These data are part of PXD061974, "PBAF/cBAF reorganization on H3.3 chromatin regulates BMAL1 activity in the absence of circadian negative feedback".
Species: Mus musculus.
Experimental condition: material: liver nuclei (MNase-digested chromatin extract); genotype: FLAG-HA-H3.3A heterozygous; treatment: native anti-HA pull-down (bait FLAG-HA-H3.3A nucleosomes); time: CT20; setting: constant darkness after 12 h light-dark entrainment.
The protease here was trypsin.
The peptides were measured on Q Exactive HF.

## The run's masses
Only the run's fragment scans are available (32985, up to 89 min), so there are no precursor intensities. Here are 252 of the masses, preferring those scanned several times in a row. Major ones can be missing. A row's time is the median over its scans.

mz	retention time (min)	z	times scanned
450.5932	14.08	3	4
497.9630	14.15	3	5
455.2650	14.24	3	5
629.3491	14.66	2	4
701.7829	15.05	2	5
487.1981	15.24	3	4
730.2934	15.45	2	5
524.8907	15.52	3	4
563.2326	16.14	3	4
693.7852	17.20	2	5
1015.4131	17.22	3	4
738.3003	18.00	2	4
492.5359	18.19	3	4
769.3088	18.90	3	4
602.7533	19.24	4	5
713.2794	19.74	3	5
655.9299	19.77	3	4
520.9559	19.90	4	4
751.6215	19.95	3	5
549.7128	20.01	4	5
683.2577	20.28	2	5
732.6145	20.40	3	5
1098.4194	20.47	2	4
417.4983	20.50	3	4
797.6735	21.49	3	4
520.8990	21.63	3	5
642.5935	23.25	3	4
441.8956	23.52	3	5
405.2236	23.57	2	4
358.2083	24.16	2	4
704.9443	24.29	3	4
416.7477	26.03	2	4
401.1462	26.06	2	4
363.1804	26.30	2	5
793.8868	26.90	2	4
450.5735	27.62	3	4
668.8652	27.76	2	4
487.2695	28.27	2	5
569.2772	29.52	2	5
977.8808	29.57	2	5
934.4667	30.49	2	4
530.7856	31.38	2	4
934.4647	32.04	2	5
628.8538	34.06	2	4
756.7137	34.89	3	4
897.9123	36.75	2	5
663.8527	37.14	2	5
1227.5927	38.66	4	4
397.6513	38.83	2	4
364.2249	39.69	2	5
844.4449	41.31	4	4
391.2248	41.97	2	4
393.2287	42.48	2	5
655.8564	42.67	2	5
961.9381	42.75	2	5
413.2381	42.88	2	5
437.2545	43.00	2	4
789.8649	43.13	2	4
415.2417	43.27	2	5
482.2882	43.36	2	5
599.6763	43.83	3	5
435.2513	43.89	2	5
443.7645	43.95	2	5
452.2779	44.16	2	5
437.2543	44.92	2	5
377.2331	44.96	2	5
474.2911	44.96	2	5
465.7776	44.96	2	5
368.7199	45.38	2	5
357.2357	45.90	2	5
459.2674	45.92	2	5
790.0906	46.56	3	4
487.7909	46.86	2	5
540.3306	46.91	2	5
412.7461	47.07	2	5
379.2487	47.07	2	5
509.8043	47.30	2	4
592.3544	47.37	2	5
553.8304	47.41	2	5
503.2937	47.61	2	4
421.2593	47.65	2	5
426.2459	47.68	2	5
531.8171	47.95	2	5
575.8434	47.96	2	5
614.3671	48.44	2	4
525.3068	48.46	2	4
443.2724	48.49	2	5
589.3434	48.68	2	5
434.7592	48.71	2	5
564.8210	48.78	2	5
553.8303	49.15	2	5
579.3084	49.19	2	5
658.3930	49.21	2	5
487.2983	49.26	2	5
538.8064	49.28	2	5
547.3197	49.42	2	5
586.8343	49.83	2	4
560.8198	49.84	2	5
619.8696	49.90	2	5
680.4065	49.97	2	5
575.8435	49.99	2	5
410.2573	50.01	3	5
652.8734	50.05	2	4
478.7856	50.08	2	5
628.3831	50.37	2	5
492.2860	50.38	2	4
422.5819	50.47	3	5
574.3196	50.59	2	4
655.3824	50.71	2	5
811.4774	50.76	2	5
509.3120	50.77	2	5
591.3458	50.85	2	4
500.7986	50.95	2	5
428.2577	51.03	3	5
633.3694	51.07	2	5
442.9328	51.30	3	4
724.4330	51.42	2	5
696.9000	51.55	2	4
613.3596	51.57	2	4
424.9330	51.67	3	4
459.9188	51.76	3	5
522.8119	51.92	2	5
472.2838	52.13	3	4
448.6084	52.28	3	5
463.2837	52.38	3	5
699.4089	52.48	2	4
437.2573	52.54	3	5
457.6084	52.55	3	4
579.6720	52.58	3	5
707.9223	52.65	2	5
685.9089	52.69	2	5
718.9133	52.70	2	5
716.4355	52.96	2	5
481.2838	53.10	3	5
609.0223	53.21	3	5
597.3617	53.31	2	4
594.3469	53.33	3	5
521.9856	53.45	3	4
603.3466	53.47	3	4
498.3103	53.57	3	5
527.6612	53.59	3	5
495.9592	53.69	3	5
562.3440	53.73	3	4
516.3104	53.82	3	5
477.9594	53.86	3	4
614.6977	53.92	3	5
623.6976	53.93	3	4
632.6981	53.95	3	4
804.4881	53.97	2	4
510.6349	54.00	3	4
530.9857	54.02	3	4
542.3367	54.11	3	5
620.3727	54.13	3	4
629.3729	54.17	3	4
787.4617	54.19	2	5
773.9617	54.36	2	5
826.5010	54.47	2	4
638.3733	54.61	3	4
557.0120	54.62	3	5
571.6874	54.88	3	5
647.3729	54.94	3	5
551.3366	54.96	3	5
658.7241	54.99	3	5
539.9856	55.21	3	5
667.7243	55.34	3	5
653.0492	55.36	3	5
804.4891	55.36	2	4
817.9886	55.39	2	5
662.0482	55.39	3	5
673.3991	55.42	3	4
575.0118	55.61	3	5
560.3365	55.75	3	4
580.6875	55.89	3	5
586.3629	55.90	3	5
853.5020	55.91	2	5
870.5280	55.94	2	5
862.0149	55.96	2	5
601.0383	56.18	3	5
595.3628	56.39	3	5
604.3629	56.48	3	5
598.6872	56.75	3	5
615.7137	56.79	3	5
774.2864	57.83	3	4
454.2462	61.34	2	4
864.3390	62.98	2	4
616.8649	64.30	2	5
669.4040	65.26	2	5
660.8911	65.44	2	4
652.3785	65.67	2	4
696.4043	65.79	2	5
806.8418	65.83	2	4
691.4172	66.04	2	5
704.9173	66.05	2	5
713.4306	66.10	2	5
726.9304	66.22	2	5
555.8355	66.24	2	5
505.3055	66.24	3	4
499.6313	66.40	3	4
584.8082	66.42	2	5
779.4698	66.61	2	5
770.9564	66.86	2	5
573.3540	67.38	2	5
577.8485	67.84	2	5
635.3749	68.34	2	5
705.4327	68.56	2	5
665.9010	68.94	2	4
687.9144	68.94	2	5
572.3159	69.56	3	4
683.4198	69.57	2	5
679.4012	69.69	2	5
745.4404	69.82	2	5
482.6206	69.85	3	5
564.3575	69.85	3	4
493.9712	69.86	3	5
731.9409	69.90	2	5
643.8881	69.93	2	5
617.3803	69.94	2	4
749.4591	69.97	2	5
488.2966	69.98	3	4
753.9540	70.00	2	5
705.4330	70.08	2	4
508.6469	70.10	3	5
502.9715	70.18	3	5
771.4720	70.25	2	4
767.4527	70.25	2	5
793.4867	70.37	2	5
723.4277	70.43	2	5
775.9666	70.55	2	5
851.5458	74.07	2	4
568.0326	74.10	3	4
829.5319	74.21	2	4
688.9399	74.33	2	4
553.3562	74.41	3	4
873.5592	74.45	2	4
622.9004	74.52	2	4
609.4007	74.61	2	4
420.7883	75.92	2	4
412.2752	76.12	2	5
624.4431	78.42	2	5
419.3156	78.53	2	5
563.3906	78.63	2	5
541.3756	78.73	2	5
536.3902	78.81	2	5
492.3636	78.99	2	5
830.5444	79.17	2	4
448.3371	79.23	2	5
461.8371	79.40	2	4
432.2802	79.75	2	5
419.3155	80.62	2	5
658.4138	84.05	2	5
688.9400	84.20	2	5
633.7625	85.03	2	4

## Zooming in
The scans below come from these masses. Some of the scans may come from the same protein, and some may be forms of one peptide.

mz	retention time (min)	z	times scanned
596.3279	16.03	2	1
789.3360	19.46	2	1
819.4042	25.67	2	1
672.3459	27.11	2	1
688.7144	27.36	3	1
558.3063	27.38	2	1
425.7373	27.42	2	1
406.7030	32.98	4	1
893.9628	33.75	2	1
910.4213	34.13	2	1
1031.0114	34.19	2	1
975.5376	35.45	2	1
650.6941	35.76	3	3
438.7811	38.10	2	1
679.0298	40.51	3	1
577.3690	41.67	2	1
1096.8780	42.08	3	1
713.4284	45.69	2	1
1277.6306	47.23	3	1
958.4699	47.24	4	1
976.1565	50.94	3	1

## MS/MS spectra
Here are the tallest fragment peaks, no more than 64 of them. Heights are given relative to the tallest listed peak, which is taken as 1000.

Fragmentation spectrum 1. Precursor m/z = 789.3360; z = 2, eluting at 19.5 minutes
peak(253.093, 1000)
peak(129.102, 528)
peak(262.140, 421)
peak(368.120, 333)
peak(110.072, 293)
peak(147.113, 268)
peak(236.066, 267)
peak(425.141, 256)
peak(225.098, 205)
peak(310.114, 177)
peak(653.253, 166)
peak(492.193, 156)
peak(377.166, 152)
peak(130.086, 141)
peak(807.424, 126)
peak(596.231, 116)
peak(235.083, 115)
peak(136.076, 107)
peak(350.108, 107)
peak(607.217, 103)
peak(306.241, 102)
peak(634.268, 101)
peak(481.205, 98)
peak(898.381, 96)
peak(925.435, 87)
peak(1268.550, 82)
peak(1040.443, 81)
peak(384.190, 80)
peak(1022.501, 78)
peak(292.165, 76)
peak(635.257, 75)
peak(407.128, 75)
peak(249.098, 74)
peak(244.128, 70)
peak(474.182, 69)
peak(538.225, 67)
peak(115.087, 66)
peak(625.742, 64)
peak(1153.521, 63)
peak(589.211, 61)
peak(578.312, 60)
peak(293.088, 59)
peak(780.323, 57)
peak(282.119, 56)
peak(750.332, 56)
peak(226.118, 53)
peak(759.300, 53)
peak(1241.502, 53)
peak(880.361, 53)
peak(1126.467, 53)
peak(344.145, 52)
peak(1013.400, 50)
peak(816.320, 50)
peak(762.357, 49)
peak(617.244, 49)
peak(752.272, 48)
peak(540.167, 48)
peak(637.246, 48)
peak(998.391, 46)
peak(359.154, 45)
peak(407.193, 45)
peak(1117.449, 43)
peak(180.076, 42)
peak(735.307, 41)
Assigned peaks: 129.10 = y1-18 | 130.09 = y1-17 | 147.11 = y1 | 226.12 = b2-18 | 244.13 = b2 | 262.14 = y2 | 359.15 = b3 | 780.32 = parent-17(2+)
Top candidate: KDDSQAAQDGSDPDK with an M+1 precursor (confidence 15%); else KDDSQAAQ[Deamidated]DGSDPDK (confidence 10%); else KDDSQ[Deamidated]AAQDGSDPDK (confidence 5%)
From: Chromodomain-helicase-DNA-binding protein 6 (Chd6, A3KFM7), if the peptide is right

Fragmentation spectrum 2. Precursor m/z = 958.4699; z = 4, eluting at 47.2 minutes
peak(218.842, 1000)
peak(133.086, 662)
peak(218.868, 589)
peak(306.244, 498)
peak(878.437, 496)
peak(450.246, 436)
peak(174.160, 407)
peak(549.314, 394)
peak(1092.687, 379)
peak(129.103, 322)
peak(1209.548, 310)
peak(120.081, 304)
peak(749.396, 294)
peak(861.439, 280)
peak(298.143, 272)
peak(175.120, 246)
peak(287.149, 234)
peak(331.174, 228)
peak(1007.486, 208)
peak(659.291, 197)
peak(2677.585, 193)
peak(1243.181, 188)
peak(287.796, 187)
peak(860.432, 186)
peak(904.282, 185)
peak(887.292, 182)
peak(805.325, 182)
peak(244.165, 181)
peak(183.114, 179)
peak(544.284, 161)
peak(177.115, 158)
Assigned peaks: 120.08 = imm(F) | 175.12 = y1 | 298.14 = internal PAE | 331.17 = y5-17(2+) | 450.25 = y3 | 549.31 = y4 | 749.40 = y6 | 860.43 = y7-18 | 861.44 = y7-18 13C | 878.44 = y7 | 1007.49 = y8 | 1209.55 = y10
Top candidate: LESSSQDRLTALQAVTTFGAPAEVFDSEEAEVFQR with an M+2 precursor (confidence 50%)
From: Bromodomain-containing protein 7 (Brd7, O88665), if the peptide is right

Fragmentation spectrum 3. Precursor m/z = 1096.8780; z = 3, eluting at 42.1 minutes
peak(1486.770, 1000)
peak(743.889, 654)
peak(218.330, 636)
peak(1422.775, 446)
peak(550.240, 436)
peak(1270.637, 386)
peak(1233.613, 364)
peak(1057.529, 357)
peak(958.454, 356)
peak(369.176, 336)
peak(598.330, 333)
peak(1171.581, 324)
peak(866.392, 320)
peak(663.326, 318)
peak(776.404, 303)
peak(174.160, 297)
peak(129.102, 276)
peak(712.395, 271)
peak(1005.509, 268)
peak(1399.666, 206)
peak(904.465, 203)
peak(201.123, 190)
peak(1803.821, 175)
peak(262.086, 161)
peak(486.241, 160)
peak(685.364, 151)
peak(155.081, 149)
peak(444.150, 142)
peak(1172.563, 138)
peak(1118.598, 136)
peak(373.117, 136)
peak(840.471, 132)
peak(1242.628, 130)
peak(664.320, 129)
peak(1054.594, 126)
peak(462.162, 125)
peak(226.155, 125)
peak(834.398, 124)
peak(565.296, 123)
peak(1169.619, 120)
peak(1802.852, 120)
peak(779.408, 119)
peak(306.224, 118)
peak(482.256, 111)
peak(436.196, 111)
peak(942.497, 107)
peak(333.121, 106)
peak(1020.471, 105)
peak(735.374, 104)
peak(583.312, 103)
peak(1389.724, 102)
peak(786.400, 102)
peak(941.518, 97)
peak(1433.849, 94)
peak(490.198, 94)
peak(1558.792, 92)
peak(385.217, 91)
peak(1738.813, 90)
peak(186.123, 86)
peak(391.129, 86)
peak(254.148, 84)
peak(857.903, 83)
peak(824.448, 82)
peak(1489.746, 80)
Assigned peaks: 155.08 = internal PG | 201.12 = a2 | 254.15 = internal PGV | 262.09 = internal M[Oxidation]N | 333.12 = internal M[Oxidation]NA | 369.18 = internal PGVD | 373.12 = internal EM[Oxidation]N-18 | 385.22 = b3 | 391.13 = internal EM[Oxidation]N | 436.20 = y3 | 462.16 = internal EM[Oxidation]NA | 486.24 = y4-64 | 490.20 = internal NVEM[Oxidation] | 550.24 = y4 | 583.31 = internal PGVDLT | 598.33 = b5 | 663.33 = y5 | 685.36 = b6 | 735.37 = y13-17(2+) | 743.89 = y13(2+) | 776.40 = y6 | 779.41 = y14(2+) | 786.40 = b7 | 840.47 = y7-64 | 857.90 = b16-17(2+) | 866.39 = b16(2+) | 904.47 = y7 | 941.52 = y8-64 | 958.45 = b9 | 1005.51 = y8 | 1054.59 = y9-64 | 1057.53 = b10 | 1118.60 = y9 | 1169.62 = y10-64 | 1171.58 = b11 | 1233.61 = y10 | 1270.64 = b12 | 1389.72 = y12 | 1399.67 = b13 | 1422.78 = y13-64 | 1486.77 = y13 | 1802.85 = b17
Top candidate: DLRNVSTGDVNVEM[Oxidation]NAAPGVDLTQLLNNM[Oxidation]R (confidence 90%)
From: Keratin, type I cytoskeletal 10 (KRT10, P13645, Homo sapiens) (or a close relative), a common contaminant

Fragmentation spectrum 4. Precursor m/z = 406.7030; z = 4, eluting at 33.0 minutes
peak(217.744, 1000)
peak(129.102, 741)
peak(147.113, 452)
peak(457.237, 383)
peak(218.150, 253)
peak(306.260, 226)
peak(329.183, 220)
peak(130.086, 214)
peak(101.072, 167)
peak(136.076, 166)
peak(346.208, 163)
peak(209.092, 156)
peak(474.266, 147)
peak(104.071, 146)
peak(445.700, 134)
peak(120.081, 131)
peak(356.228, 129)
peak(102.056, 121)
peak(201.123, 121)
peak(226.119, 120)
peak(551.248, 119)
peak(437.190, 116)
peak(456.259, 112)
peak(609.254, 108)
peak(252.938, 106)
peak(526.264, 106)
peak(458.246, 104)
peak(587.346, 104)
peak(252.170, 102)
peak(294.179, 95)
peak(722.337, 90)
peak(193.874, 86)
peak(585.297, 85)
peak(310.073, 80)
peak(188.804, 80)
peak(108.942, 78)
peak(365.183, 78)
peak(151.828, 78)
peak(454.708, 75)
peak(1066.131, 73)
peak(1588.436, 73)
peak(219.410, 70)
Assigned peaks: 102.06 = imm(E) | 129.10 = y1-18 | 130.09 = y1-17 | 147.11 = y1 | 201.12 = y2-17 | 218.15 = y2 | 365.18 = y3 | 722.34 = y6
Top candidate: KLEGELTEEVEM[Oxidation]AK with an M+2 precursor (confidence 70%)
From: Structural maintenance of chromosomes protein 1A (Smc1a, Q9CU62), if the peptide is right

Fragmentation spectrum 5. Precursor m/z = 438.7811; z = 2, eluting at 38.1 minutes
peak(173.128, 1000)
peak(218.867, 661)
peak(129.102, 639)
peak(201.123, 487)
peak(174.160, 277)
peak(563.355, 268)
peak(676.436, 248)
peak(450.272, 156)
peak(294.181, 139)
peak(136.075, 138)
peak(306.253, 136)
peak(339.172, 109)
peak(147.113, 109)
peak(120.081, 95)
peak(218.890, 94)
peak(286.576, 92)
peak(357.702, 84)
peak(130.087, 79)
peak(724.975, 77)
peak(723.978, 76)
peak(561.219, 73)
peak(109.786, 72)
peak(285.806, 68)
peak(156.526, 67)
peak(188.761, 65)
Assigned peaks: 120.08 = imm(F) | 129.10 = y1-18 | 130.09 = y1-17 | 147.11 = y1 | 173.13 = a2 | 201.12 = b2 | 294.18 = y2 | 450.27 = y4 | 563.36 = y5 | 676.44 = y6
Top candidate: SLLIGVFK (confidence 99%)
From: Chromodomain-helicase-DNA-binding protein 6 (Chd6, A3KFM7) (or a close relative)

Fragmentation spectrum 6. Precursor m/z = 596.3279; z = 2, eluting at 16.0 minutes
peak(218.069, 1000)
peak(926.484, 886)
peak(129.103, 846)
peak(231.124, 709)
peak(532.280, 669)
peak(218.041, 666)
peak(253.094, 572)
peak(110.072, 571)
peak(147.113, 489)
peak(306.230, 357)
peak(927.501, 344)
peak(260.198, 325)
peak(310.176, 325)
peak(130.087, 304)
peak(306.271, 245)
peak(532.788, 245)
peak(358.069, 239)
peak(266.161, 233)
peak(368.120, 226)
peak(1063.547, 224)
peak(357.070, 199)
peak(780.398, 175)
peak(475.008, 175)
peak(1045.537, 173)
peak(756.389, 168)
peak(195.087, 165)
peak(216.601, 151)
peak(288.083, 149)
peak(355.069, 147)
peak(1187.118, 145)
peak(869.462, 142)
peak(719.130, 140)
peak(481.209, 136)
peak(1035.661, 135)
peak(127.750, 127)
Assigned peaks: 110.07 = imm(H) | 129.10 = y1-18 | 130.09 = y1-17 | 147.11 = y1 | 260.20 = y2 | 266.16 = b2 | 532.28 = y9(2+) | 756.39 = y6 | 869.46 = y7 | 926.48 = y8 | 1045.54 = b9 | 1063.55 = y9
Top candidate: KHGLTHEELK (confidence 99%)
From: Thyroid hormone receptor-associated protein 3 (Thrap3, Q569Z6)

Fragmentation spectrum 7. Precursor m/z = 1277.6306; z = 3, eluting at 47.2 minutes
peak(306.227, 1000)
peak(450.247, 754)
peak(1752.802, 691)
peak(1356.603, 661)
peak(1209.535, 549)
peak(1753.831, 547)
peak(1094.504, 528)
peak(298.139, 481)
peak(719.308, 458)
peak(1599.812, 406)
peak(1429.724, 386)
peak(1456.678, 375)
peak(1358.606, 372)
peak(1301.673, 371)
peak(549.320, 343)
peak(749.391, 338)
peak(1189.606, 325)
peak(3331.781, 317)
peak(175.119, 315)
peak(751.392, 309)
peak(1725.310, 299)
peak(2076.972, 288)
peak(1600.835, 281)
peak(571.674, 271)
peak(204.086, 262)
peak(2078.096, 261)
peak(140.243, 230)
Assigned peaks: 175.12 = y1 | 298.14 = internal PAE | 450.25 = y3 | 549.32 = y4 | 749.39 = y6 | 1094.50 = y9 | 1209.54 = y10 | 1301.67 = b12 | 1356.60 = y11 | 1429.72 = b13 | 1599.81 = b15 | 1752.80 = y15
Top candidate: LESSSQDRLTALQAVTTFGAPAEVFDSEEAEVFQR with an M+2 precursor (confidence 90%)
From: Bromodomain-containing protein 7 (Brd7, O88665)

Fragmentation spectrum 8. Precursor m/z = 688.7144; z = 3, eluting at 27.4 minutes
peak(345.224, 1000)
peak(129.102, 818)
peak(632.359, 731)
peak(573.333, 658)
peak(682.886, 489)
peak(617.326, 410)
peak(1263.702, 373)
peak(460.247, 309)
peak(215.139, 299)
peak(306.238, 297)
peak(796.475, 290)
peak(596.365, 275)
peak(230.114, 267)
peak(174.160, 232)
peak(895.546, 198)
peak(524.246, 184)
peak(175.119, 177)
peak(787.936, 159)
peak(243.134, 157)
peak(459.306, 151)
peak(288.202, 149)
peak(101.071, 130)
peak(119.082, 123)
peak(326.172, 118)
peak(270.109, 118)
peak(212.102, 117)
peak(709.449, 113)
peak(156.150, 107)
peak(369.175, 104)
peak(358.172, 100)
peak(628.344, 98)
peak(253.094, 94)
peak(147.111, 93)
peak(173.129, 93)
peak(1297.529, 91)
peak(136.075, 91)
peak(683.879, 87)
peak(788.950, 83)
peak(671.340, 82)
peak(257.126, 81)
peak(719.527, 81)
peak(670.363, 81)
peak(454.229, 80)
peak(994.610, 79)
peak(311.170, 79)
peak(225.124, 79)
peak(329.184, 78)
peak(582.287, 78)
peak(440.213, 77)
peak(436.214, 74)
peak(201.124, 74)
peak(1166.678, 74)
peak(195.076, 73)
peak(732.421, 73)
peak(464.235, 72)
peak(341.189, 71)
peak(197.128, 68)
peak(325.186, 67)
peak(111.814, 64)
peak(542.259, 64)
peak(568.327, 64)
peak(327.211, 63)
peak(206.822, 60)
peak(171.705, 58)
Assigned peaks: 101.07 = imm(Q) | 129.10 = y1-18 | 147.11 = y1 | 215.14 = a2 | 225.12 = b2-18 | 243.13 = b2 | 270.11 = internal PGD | 311.17 = internal QVT-18 | 326.17 = b3-18 | 329.18 = internal QVT | 358.17 = internal TQQ | 369.18 = internal PGDV | 454.23 = b4-18 | 459.31 = y4 | 582.29 = b5-18 | 596.37 = y5 | 632.36 = y12(2+) | 682.89 = y13(2+) | 709.45 = y6 | 732.42 = y14(2+) | 787.94 = y15-17(2+) | 796.48 = y7 | 895.55 = y8 | 994.61 = y9 | 1166.68 = y11 | 1263.70 = y12
Top candidate: ELTQQVTPGDVVSIHGVRK with an M+1 precursor (confidence 99%)
From: Bromodomain-containing protein 7 (Brd7, O88665)

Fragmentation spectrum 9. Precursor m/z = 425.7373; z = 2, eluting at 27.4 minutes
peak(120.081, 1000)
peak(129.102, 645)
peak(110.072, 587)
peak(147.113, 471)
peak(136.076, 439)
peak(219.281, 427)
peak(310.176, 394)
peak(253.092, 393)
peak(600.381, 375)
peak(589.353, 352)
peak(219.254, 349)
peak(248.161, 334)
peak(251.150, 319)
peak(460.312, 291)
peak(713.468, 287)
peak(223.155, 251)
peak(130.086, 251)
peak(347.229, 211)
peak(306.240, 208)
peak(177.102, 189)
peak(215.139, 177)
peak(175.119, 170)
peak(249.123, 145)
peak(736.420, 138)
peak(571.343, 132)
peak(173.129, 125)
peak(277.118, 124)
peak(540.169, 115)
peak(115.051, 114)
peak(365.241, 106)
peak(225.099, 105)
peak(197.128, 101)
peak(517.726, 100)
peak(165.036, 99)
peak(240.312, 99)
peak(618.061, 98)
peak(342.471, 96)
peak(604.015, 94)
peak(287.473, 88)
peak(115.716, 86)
Assigned peaks: 115.05 = b2 | 120.08 = imm(F) | 129.10 = y1-18 | 130.09 = y1-17 | 147.11 = y1 | 248.16 = y2 | 347.23 = y3 | 460.31 = y4 | 571.34 = y5-18 | 589.35 = y5 | 736.42 = y6
Top candidate: GGFEIVTK (confidence 99%)
From: Lysine-specific demethylase 5A (Kdm5a, Q3UXZ9)

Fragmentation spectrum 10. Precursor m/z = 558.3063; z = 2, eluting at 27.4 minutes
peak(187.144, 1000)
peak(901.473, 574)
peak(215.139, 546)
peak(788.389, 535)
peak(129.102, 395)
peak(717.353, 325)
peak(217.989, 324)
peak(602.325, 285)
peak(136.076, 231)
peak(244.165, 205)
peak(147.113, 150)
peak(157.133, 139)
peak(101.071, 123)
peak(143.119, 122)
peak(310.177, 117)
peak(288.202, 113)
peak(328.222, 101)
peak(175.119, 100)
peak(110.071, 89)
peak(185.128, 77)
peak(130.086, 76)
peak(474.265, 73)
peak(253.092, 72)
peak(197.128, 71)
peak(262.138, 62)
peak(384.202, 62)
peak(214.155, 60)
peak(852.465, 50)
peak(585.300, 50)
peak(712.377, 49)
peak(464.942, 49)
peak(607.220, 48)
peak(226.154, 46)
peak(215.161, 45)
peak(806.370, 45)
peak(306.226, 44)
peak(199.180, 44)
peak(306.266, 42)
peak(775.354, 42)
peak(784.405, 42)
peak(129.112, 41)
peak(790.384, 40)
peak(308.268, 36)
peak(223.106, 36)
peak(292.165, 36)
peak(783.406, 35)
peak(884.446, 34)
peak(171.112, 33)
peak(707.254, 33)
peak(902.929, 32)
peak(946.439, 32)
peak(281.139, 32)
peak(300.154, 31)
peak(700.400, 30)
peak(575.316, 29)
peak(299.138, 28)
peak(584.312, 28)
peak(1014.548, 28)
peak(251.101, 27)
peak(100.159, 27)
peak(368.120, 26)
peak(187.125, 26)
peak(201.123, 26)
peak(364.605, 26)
Assigned peaks: 101.07 = imm(Q) | 129.11 = imm(R) | 157.13 = internal LA-28 | 175.12 = y1 | 185.13 = internal LA | 187.14 = a2 | 197.13 = b2-18 | 215.14 = b2 | 288.20 = y2 | 300.15 = internal LAD | 328.22 = b3 | 474.27 = y4 | 584.31 = y5-18 | 585.30 = y5-17 | 602.33 = y5 | 717.35 = y6 | 788.39 = y7 | 884.45 = y8-17 | 901.47 = y8 | 1014.55 = y9
Top candidate: TLLADQGEIR (confidence 99%)
From: Metastasis-associated protein MTA2 (Mta2, Q9R190)

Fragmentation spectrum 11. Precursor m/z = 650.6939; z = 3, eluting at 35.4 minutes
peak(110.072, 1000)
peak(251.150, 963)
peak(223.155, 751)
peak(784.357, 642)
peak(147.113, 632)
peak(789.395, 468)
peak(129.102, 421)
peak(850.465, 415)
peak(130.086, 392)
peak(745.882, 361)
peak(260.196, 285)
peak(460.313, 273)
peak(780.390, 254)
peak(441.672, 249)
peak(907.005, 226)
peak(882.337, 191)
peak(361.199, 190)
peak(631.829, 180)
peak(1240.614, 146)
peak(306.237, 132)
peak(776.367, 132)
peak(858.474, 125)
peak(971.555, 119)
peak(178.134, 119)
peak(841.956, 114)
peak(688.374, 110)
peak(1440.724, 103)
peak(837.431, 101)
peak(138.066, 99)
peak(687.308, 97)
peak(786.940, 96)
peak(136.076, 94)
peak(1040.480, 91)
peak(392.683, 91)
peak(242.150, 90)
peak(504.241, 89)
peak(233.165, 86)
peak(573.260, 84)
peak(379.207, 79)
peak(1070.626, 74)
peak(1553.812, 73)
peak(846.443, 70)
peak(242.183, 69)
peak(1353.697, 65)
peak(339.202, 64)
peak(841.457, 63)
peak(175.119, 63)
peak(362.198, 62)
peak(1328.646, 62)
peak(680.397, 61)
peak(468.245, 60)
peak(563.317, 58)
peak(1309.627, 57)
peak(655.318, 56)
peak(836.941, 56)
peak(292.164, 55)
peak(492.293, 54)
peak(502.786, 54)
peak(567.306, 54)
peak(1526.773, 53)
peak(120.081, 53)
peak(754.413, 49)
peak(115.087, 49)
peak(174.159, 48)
Assigned peaks: 110.07 = imm(H) | 129.10 = y1-18 | 130.09 = y1-17 | 147.11 = y1 | 223.16 = a2 | 242.15 = internal LQ | 251.15 = b2 | 260.20 = y2 | 361.20 = b3-18 | 379.21 = b3 | 460.31 = y4 | 492.29 = b4 | 502.79 = b9(2+) | 567.31 = b10(2+) | 631.83 = b11(2+) | 688.37 = b12(2+) | 745.88 = b13(2+) | 780.39 = b14-18(2+) | 789.40 = b14(2+) | 836.94 = b15-18(2+) | 837.43 = b15-17(2+) | 841.46 = y15-18(2+) | 841.96 = y15-17(2+) | 850.47 = y15(2+) | 907.01 = y16(2+)
Top candidate: HLQLAIRGDEELDSLIK (confidence 99%)
From: Histone H2A.Z (H2az1, P0C0S6) (or a close relative)

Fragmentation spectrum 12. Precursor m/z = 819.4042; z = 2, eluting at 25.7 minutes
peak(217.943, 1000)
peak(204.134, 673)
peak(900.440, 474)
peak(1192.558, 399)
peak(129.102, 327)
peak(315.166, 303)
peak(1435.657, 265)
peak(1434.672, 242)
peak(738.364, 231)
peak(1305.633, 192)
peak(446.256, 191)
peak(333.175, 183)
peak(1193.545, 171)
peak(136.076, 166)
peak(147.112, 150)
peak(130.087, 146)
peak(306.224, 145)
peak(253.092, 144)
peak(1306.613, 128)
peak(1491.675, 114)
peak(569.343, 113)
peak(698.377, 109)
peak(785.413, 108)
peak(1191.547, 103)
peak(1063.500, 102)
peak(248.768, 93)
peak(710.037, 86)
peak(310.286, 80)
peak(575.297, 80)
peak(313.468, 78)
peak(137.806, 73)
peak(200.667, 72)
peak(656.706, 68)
Assigned peaks: 129.10 = y1-18 | 130.09 = y1-17 | 136.08 = imm(Y) | 147.11 = y1 | 204.13 = y2 | 315.17 = y3-18 | 333.18 = y3 | 446.26 = y4 | 569.34 = b5 | 575.30 = y5 | 698.38 = b6 | 738.36 = y6 | 785.41 = b7 | 900.44 = b8 | 1063.50 = b9 | 1192.56 = b10 | 1305.63 = b11 | 1434.67 = b12 | 1491.68 = b13
Top candidate: VRALEESN[Deamidated]YELEGK (confidence 99%)
From: Keratin, type I cytoskeletal 10 (KRT10, P13645, Homo sapiens) (or a close relative), a common contaminant

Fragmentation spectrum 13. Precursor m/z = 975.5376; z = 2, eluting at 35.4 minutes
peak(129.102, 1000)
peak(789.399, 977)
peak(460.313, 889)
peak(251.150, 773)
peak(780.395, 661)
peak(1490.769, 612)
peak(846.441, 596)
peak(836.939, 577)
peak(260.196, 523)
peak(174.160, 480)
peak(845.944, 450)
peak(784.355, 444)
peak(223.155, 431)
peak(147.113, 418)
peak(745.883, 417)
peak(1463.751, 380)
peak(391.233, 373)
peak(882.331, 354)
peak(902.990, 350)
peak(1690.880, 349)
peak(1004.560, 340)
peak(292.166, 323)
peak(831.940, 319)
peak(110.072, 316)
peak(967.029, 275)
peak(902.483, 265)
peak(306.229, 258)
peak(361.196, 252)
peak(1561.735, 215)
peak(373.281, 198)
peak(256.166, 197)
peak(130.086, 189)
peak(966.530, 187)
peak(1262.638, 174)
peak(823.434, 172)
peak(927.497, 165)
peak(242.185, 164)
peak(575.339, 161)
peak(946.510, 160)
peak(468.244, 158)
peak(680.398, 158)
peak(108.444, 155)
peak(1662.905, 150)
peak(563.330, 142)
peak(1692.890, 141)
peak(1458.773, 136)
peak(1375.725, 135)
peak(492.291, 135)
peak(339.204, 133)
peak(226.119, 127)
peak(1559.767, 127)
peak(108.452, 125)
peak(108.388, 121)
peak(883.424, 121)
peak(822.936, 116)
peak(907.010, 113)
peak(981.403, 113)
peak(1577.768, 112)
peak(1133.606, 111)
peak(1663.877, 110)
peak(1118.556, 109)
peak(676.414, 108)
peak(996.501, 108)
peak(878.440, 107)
Same neutral mass as scan 11, at another charge and at about the same time. The peaks in common include that scan's b2, b4, b13(2+), b14(2+), y1, y2, y4 and y16(2+).
Assigned peaks: 110.07 = imm(H) | 129.10 = y1-18 | 130.09 = y1-17 | 147.11 = y1 | 223.16 = a2 | 242.19 = y2-18 | 251.15 = b2 | 260.20 = y2 | 361.20 = b3-18 | 373.28 = y3 | 460.31 = y4 | 492.29 = b4 | 563.33 = b5 | 575.34 = y5 | 676.41 = b6 | 745.88 = b13(2+) | 780.40 = b14-18(2+) | 789.40 = b14(2+) | 836.94 = b15-18(2+) | 845.94 = b15(2+) | 846.44 = b15(2+) 13C | 902.48 = b16(2+) | 902.99 = b16(2+) 13C | 907.01 = y16(2+) | 946.51 = y8 | 966.53 = parent-18(2+) | 967.03 = parent-17(2+) | 1004.56 = b9 | 1118.56 = y10 | 1133.61 = b10 | 1262.64 = b11 | 1375.73 = b12 | 1458.77 = y13 | 1490.77 = b13 | 1559.77 = b14-18 | 1690.88 = b15
Top candidate: HLQLAIRGDEELDSLIK (confidence 99%)
From: Histone H2A.Z (H2az1, P0C0S6) (or a close relative)

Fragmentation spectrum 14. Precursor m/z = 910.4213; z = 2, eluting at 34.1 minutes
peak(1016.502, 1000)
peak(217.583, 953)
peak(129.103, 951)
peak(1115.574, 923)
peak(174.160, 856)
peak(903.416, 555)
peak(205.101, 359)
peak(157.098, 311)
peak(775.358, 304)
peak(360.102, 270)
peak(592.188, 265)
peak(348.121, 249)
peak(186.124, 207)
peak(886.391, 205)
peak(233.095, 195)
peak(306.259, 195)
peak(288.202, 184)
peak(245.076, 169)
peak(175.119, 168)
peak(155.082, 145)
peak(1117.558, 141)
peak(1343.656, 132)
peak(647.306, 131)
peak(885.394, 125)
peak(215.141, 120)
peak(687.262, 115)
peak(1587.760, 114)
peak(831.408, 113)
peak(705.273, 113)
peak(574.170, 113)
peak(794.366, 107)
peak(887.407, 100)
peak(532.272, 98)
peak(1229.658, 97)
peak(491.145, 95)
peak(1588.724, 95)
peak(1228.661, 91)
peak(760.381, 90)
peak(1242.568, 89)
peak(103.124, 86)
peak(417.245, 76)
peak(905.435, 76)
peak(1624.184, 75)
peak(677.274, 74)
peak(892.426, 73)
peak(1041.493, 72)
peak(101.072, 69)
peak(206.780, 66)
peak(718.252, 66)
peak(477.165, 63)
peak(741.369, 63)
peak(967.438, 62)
Assigned peaks: 101.07 = imm(Q) | 175.12 = y1 | 205.10 = a2 | 233.10 = b2 | 245.08 = internal DE | 288.20 = y2 | 348.12 = b3 | 360.10 = internal DED | 417.25 = y3 | 477.17 = b4 | 491.15 = internal MDED | 532.27 = y4 | 574.17 = b5-18 | 592.19 = b5 | 647.31 = y5 | 687.26 = b6-18 | 705.27 = b6 | 775.36 = y6 | 794.37 = y13(2+) | 885.39 = y7-18 | 886.39 = y7-17 | 903.42 = y7 | 1016.50 = y8 | 1115.57 = y9 | 1228.66 = y10 | 1229.66 = y10 13C | 1343.66 = y11 | 1587.76 = y13
Top candidate: TMDEDIVIQQDDEIR (confidence 99%)
From: DNA-directed RNA polymerase II subunit RPB7 (Polr2g, P62488)

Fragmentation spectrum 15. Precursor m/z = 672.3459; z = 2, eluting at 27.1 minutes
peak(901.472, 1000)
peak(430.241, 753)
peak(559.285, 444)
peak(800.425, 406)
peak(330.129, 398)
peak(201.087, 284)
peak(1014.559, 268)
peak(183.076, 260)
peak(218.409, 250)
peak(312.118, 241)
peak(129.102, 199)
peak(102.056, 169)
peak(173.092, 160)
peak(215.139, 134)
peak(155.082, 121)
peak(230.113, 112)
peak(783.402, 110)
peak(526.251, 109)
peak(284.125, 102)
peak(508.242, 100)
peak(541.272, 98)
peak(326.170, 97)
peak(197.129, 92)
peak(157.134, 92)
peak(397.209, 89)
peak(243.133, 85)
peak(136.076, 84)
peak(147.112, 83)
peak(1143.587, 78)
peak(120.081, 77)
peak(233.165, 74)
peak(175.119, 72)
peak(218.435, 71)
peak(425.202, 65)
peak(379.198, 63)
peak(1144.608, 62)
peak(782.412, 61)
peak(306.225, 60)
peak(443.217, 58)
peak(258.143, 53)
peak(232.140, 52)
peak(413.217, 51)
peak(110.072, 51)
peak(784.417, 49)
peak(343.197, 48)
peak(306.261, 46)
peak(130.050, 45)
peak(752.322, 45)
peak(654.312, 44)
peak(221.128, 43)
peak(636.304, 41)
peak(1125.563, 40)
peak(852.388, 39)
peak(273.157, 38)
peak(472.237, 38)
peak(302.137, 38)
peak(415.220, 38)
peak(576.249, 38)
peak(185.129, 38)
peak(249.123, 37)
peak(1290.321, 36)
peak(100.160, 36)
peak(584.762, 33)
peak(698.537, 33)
Assigned peaks: 102.06 = a1 | 173.09 = a2 | 175.12 = y1 | 183.08 = b2-18 | 197.13 = internal IT-18 | 201.09 = b2 | 215.14 = internal IT | 230.11 = internal TQ | 232.14 = y2 | 243.13 = internal EI | 302.14 = a3 | 312.12 = b3-18 | 330.13 = b3 | 343.20 = internal ITQ | 413.22 = y4-17 | 415.22 = a4 | 425.20 = b4-18 | 430.24 = y4 | 443.22 = b4 | 472.24 = internal EITQ | 526.25 = b5-18 | 541.27 = y5-18 | 559.29 = y5 | 654.31 = b6-18 | 782.41 = y7-18 | 783.40 = y7-17 | 800.43 = y7 | 901.47 = y8 | 1014.56 = y9 | 1143.59 = y10
Top candidate: EAEITQIEPTGR (confidence 99%)
From: Bromodomain-containing protein 7 (Brd7, O88665)

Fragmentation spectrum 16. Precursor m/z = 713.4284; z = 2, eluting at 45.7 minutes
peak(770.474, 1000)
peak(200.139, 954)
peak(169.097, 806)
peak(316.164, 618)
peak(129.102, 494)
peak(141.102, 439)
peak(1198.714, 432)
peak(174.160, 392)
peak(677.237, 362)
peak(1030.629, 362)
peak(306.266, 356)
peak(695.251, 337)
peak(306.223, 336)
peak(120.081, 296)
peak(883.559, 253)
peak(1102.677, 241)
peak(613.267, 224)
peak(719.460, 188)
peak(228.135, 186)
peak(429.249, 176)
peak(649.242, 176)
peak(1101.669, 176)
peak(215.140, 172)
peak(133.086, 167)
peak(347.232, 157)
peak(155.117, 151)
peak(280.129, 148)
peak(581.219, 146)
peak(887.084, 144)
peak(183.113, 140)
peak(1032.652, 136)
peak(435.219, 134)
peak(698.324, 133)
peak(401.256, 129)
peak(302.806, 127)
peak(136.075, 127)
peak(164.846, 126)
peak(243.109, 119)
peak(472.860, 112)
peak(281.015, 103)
Assigned peaks: 120.08 = imm(F) | 129.10 = y1-18 | 200.14 = a2 | 228.14 = b2 | 316.16 = internal PAF | 347.23 = y3 | 429.25 = internal IPAF | 770.47 = y7 | 883.56 = y8 | 1030.63 = y9 | 1101.67 = y10 | 1102.68 = y10 13C | 1198.71 = y11
Top candidate: NIPAFLPNVLSLK (confidence 99%)
From: Lysine-specific demethylase 5A (Kdm5a, Q3UXZ9)

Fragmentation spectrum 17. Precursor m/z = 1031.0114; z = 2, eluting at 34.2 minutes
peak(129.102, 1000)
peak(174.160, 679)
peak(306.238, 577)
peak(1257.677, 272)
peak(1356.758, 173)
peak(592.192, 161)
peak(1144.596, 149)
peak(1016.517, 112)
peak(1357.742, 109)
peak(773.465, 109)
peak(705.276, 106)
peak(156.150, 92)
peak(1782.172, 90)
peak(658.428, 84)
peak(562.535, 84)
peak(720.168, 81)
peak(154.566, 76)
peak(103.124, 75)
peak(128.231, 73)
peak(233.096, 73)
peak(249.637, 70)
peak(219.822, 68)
Against scan 14, this peptide measures about 241.18 Da heavier. The peaks in common include scan 14's b2, b5 and b6. Moved by the same mass: scan 14's y3 to 658.43 (y5 here), y7 to 1144.60 (y9 here), y8 to 1257.68 (y10 here), y9 to 1356.76 (y11 here).
Assigned peaks: 129.10 = y1-18 | 233.10 = b2 | 592.19 = b5 | 658.43 = y5 | 705.28 = b6 | 1144.60 = y9 | 1257.68 = y10 | 1356.76 = y11
Top candidate: TMDEDIVIQQDDEIRLK (confidence 90%)
From: DNA-directed RNA polymerase II subunit RPB7 (Polr2g, P62488)

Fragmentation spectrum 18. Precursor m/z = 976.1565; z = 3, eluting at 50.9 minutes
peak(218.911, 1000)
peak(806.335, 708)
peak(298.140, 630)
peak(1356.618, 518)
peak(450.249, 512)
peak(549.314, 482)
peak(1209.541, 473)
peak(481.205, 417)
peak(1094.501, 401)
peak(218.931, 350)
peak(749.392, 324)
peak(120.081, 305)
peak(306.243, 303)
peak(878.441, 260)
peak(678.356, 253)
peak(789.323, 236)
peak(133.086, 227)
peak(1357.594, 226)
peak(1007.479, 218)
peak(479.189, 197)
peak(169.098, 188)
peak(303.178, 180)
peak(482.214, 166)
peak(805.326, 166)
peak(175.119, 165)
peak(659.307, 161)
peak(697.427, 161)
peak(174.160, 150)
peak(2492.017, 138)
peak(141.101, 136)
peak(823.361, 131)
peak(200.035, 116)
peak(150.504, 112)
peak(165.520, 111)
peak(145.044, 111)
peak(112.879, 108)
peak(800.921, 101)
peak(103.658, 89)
Assigned peaks: 120.08 = imm(F) | 141.10 = internal AP-28 | 169.10 = internal AP | 175.12 = y1 | 298.14 = internal PAE | 303.18 = y2 | 450.25 = y3 | 549.31 = y4 | 659.31 = internal PAEVFD | 678.36 = y5 | 697.43 = b7 | 749.39 = y6 | 878.44 = y7 | 1007.48 = y8 | 1094.50 = y9 | 1209.54 = y10 | 1356.62 = y11
Top candidate: LTALQAVTTFGAPAEVFDSEEAEVFQR (confidence 90%)
From: Bromodomain-containing protein 7 (Brd7, O88665)

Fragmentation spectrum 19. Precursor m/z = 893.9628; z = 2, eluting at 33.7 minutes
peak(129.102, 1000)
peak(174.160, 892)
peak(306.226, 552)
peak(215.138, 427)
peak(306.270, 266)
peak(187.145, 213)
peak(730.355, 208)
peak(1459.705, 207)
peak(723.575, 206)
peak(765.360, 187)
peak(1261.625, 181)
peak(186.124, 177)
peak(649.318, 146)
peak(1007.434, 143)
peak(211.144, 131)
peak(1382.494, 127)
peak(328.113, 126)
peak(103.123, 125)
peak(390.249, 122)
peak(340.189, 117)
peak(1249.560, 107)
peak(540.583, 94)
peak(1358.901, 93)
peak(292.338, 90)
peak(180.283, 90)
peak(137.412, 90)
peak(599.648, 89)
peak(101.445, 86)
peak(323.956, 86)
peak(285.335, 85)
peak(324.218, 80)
Assigned peaks: 129.10 = y1-18 | 187.15 = a2 | 215.14 = b2 | 390.25 = y3 | 649.32 = y6 | 730.36 = y13(2+) | 1007.43 = y9 | 1249.56 = y11 | 1459.71 = y13
Top candidate: TLLPLELQDDGSDSRK (confidence 90%)
From: Vacuolar protein sorting-associated protein 72 homolog (Vps72, Q62481)

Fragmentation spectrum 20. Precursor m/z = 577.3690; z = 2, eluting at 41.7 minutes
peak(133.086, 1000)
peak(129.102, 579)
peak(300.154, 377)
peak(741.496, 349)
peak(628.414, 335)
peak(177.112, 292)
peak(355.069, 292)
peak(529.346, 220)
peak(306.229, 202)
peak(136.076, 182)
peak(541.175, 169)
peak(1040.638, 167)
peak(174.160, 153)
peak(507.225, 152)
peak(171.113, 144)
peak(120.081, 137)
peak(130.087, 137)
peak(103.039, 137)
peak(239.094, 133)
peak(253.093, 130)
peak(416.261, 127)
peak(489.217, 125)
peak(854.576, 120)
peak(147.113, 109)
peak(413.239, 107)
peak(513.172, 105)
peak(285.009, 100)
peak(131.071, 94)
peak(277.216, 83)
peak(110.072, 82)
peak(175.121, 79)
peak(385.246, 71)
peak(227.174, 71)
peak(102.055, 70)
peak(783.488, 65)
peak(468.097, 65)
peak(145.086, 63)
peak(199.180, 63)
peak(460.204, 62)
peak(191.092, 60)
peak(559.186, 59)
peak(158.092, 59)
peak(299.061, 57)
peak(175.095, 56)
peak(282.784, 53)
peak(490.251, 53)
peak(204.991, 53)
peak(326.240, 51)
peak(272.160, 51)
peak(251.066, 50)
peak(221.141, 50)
Assigned peaks: 102.06 = imm(E) | 158.09 = y1-17 | 171.11 = b2 | 175.12 = y1 | 272.16 = a3 | 300.15 = b3 | 385.25 = a4 | 413.24 = b4 | 416.26 = y4 | 529.35 = y5 | 628.41 = y6 | 741.50 = y7 | 854.58 = y8 | 1040.64 = y10
Top candidate: IGEILVLVAAR (confidence 99%)
From: Pre-mRNA-processing factor 6 (Prpf6, Q91YR7)

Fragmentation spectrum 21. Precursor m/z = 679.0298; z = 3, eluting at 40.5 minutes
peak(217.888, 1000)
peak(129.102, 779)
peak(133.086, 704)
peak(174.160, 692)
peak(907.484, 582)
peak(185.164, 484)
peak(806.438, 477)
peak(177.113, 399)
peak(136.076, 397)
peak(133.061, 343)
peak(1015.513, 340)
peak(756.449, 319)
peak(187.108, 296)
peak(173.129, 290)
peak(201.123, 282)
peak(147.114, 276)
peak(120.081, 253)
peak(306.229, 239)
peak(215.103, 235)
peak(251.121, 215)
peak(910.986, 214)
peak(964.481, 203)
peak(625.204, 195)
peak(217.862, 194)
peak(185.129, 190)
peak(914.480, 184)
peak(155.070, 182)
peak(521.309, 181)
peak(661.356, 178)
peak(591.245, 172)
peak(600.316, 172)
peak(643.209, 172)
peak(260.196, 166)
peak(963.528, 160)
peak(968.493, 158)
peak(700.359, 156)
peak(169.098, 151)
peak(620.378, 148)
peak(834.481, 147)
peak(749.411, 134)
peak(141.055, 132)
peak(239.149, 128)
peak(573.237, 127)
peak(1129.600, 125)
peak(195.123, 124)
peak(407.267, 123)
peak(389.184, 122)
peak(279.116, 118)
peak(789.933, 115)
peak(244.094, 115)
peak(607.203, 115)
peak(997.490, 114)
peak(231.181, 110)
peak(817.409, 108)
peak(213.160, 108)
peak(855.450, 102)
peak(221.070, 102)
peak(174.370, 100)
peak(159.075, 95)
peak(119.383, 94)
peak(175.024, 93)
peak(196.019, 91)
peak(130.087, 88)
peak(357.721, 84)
Assigned peaks: 120.08 = imm(F) | 129.10 = y1-18 | 130.09 = y1-17 | 147.11 = y1 | 187.11 = a2 | 215.10 = b2 | 260.20 = y2 | 407.27 = y3 | 521.31 = y4 | 620.38 = y5 | 700.36 = b6 | 749.41 = y6 | 789.93 = y14(2+) | 806.44 = y7 | 907.48 = y8 | 910.99 = y16(2+) | 968.49 = y17(2+) | 997.49 = b9-18 | 1015.51 = b9
Top candidate: VDLESRVDTLTGEVNFLK (confidence 99%)

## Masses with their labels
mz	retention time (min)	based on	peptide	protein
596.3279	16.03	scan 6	KHGLTHEELK	Thrap3
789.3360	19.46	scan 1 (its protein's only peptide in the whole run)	KDDSQAAQDGSDPDK with an M+1 precursor (only a guess)	Chd6, if the peptide is right (rests on one peptide)
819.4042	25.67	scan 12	VRALEESN[Deamidated]YELEGK	KRT10 of Homo sapiens (or a close relative), a contaminant
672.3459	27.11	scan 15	EAEITQIEPTGR	Brd7
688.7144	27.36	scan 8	ELTQQVTPGDVVSIHGVRK with an M+1 precursor	Brd7
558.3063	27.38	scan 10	TLLADQGEIR	Mta2
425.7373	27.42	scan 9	GGFEIVTK	Kdm5a
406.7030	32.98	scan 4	KLEGELTEEVEM[Oxidation]AK with an M+2 precursor (uncertain)	Smc1a, if the peptide is right
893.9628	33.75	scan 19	TLLPLELQDDGSDSRK	Vps72
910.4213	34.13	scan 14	TMDEDIVIQQDDEIR	Polr2g
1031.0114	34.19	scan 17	TMDEDIVIQQDDEIRLK	Polr2g
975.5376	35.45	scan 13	HLQLAIRGDEELDSLIK	H2az1 (or a close relative)
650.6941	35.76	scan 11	HLQLAIRGDEELDSLIK	H2az1 (or a close relative)
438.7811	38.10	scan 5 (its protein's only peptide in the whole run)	SLLIGVFK	Chd6 (or a close relative) (rests on one peptide)
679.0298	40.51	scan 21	VDLESRVDTLTGEVNFLK	-
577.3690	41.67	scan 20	IGEILVLVAAR	Prpf6
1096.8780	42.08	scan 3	DLRNVSTGDVNVEM[Oxidation]NAAPGVDLTQLLNNM[Oxidation]R	KRT10 of Homo sapiens (or a close relative), a contaminant
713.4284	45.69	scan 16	NIPAFLPNVLSLK	Kdm5a
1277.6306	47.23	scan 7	LESSSQDRLTALQAVTTFGAPAEVFDSEEAEVFQR with an M+2 precursor	Brd7
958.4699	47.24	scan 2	LESSSQDRLTALQAVTTFGAPAEVFDSEEAEVFQR with an M+2 precursor (uncertain)	Brd7, if the peptide is right
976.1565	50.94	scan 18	LTALQAVTTFGAPAEVFDSEEAEVFQR	Brd7

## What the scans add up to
- Scans 3 and 12: 2 peptides of Keratin, type I cytoskeletal 10 (KRT10, P13645, Homo sapiens), a common contaminant. These scans cover residues 164-177 and 293-322 of its 584 residues.
- Scans 7, 8, 15 and 18: 4 peptides of Bromodomain-containing protein 7 (Brd7, O88665). These scans cover residues 498-544 and 595-613 of its 651 residues. Scan 2 may belong here too.
- Scans 9 and 16: 2 peptides of Lysine-specific demethylase 5A (Kdm5a, Q3UXZ9). These scans cover residues 128-135 and 983-995 of its 1690 residues.
- Scans 14 and 17: 2 peptides of DNA-directed RNA polymerase II subunit RPB7 (Polr2g, P62488). These scans cover residues 130-146 of its 172 residues.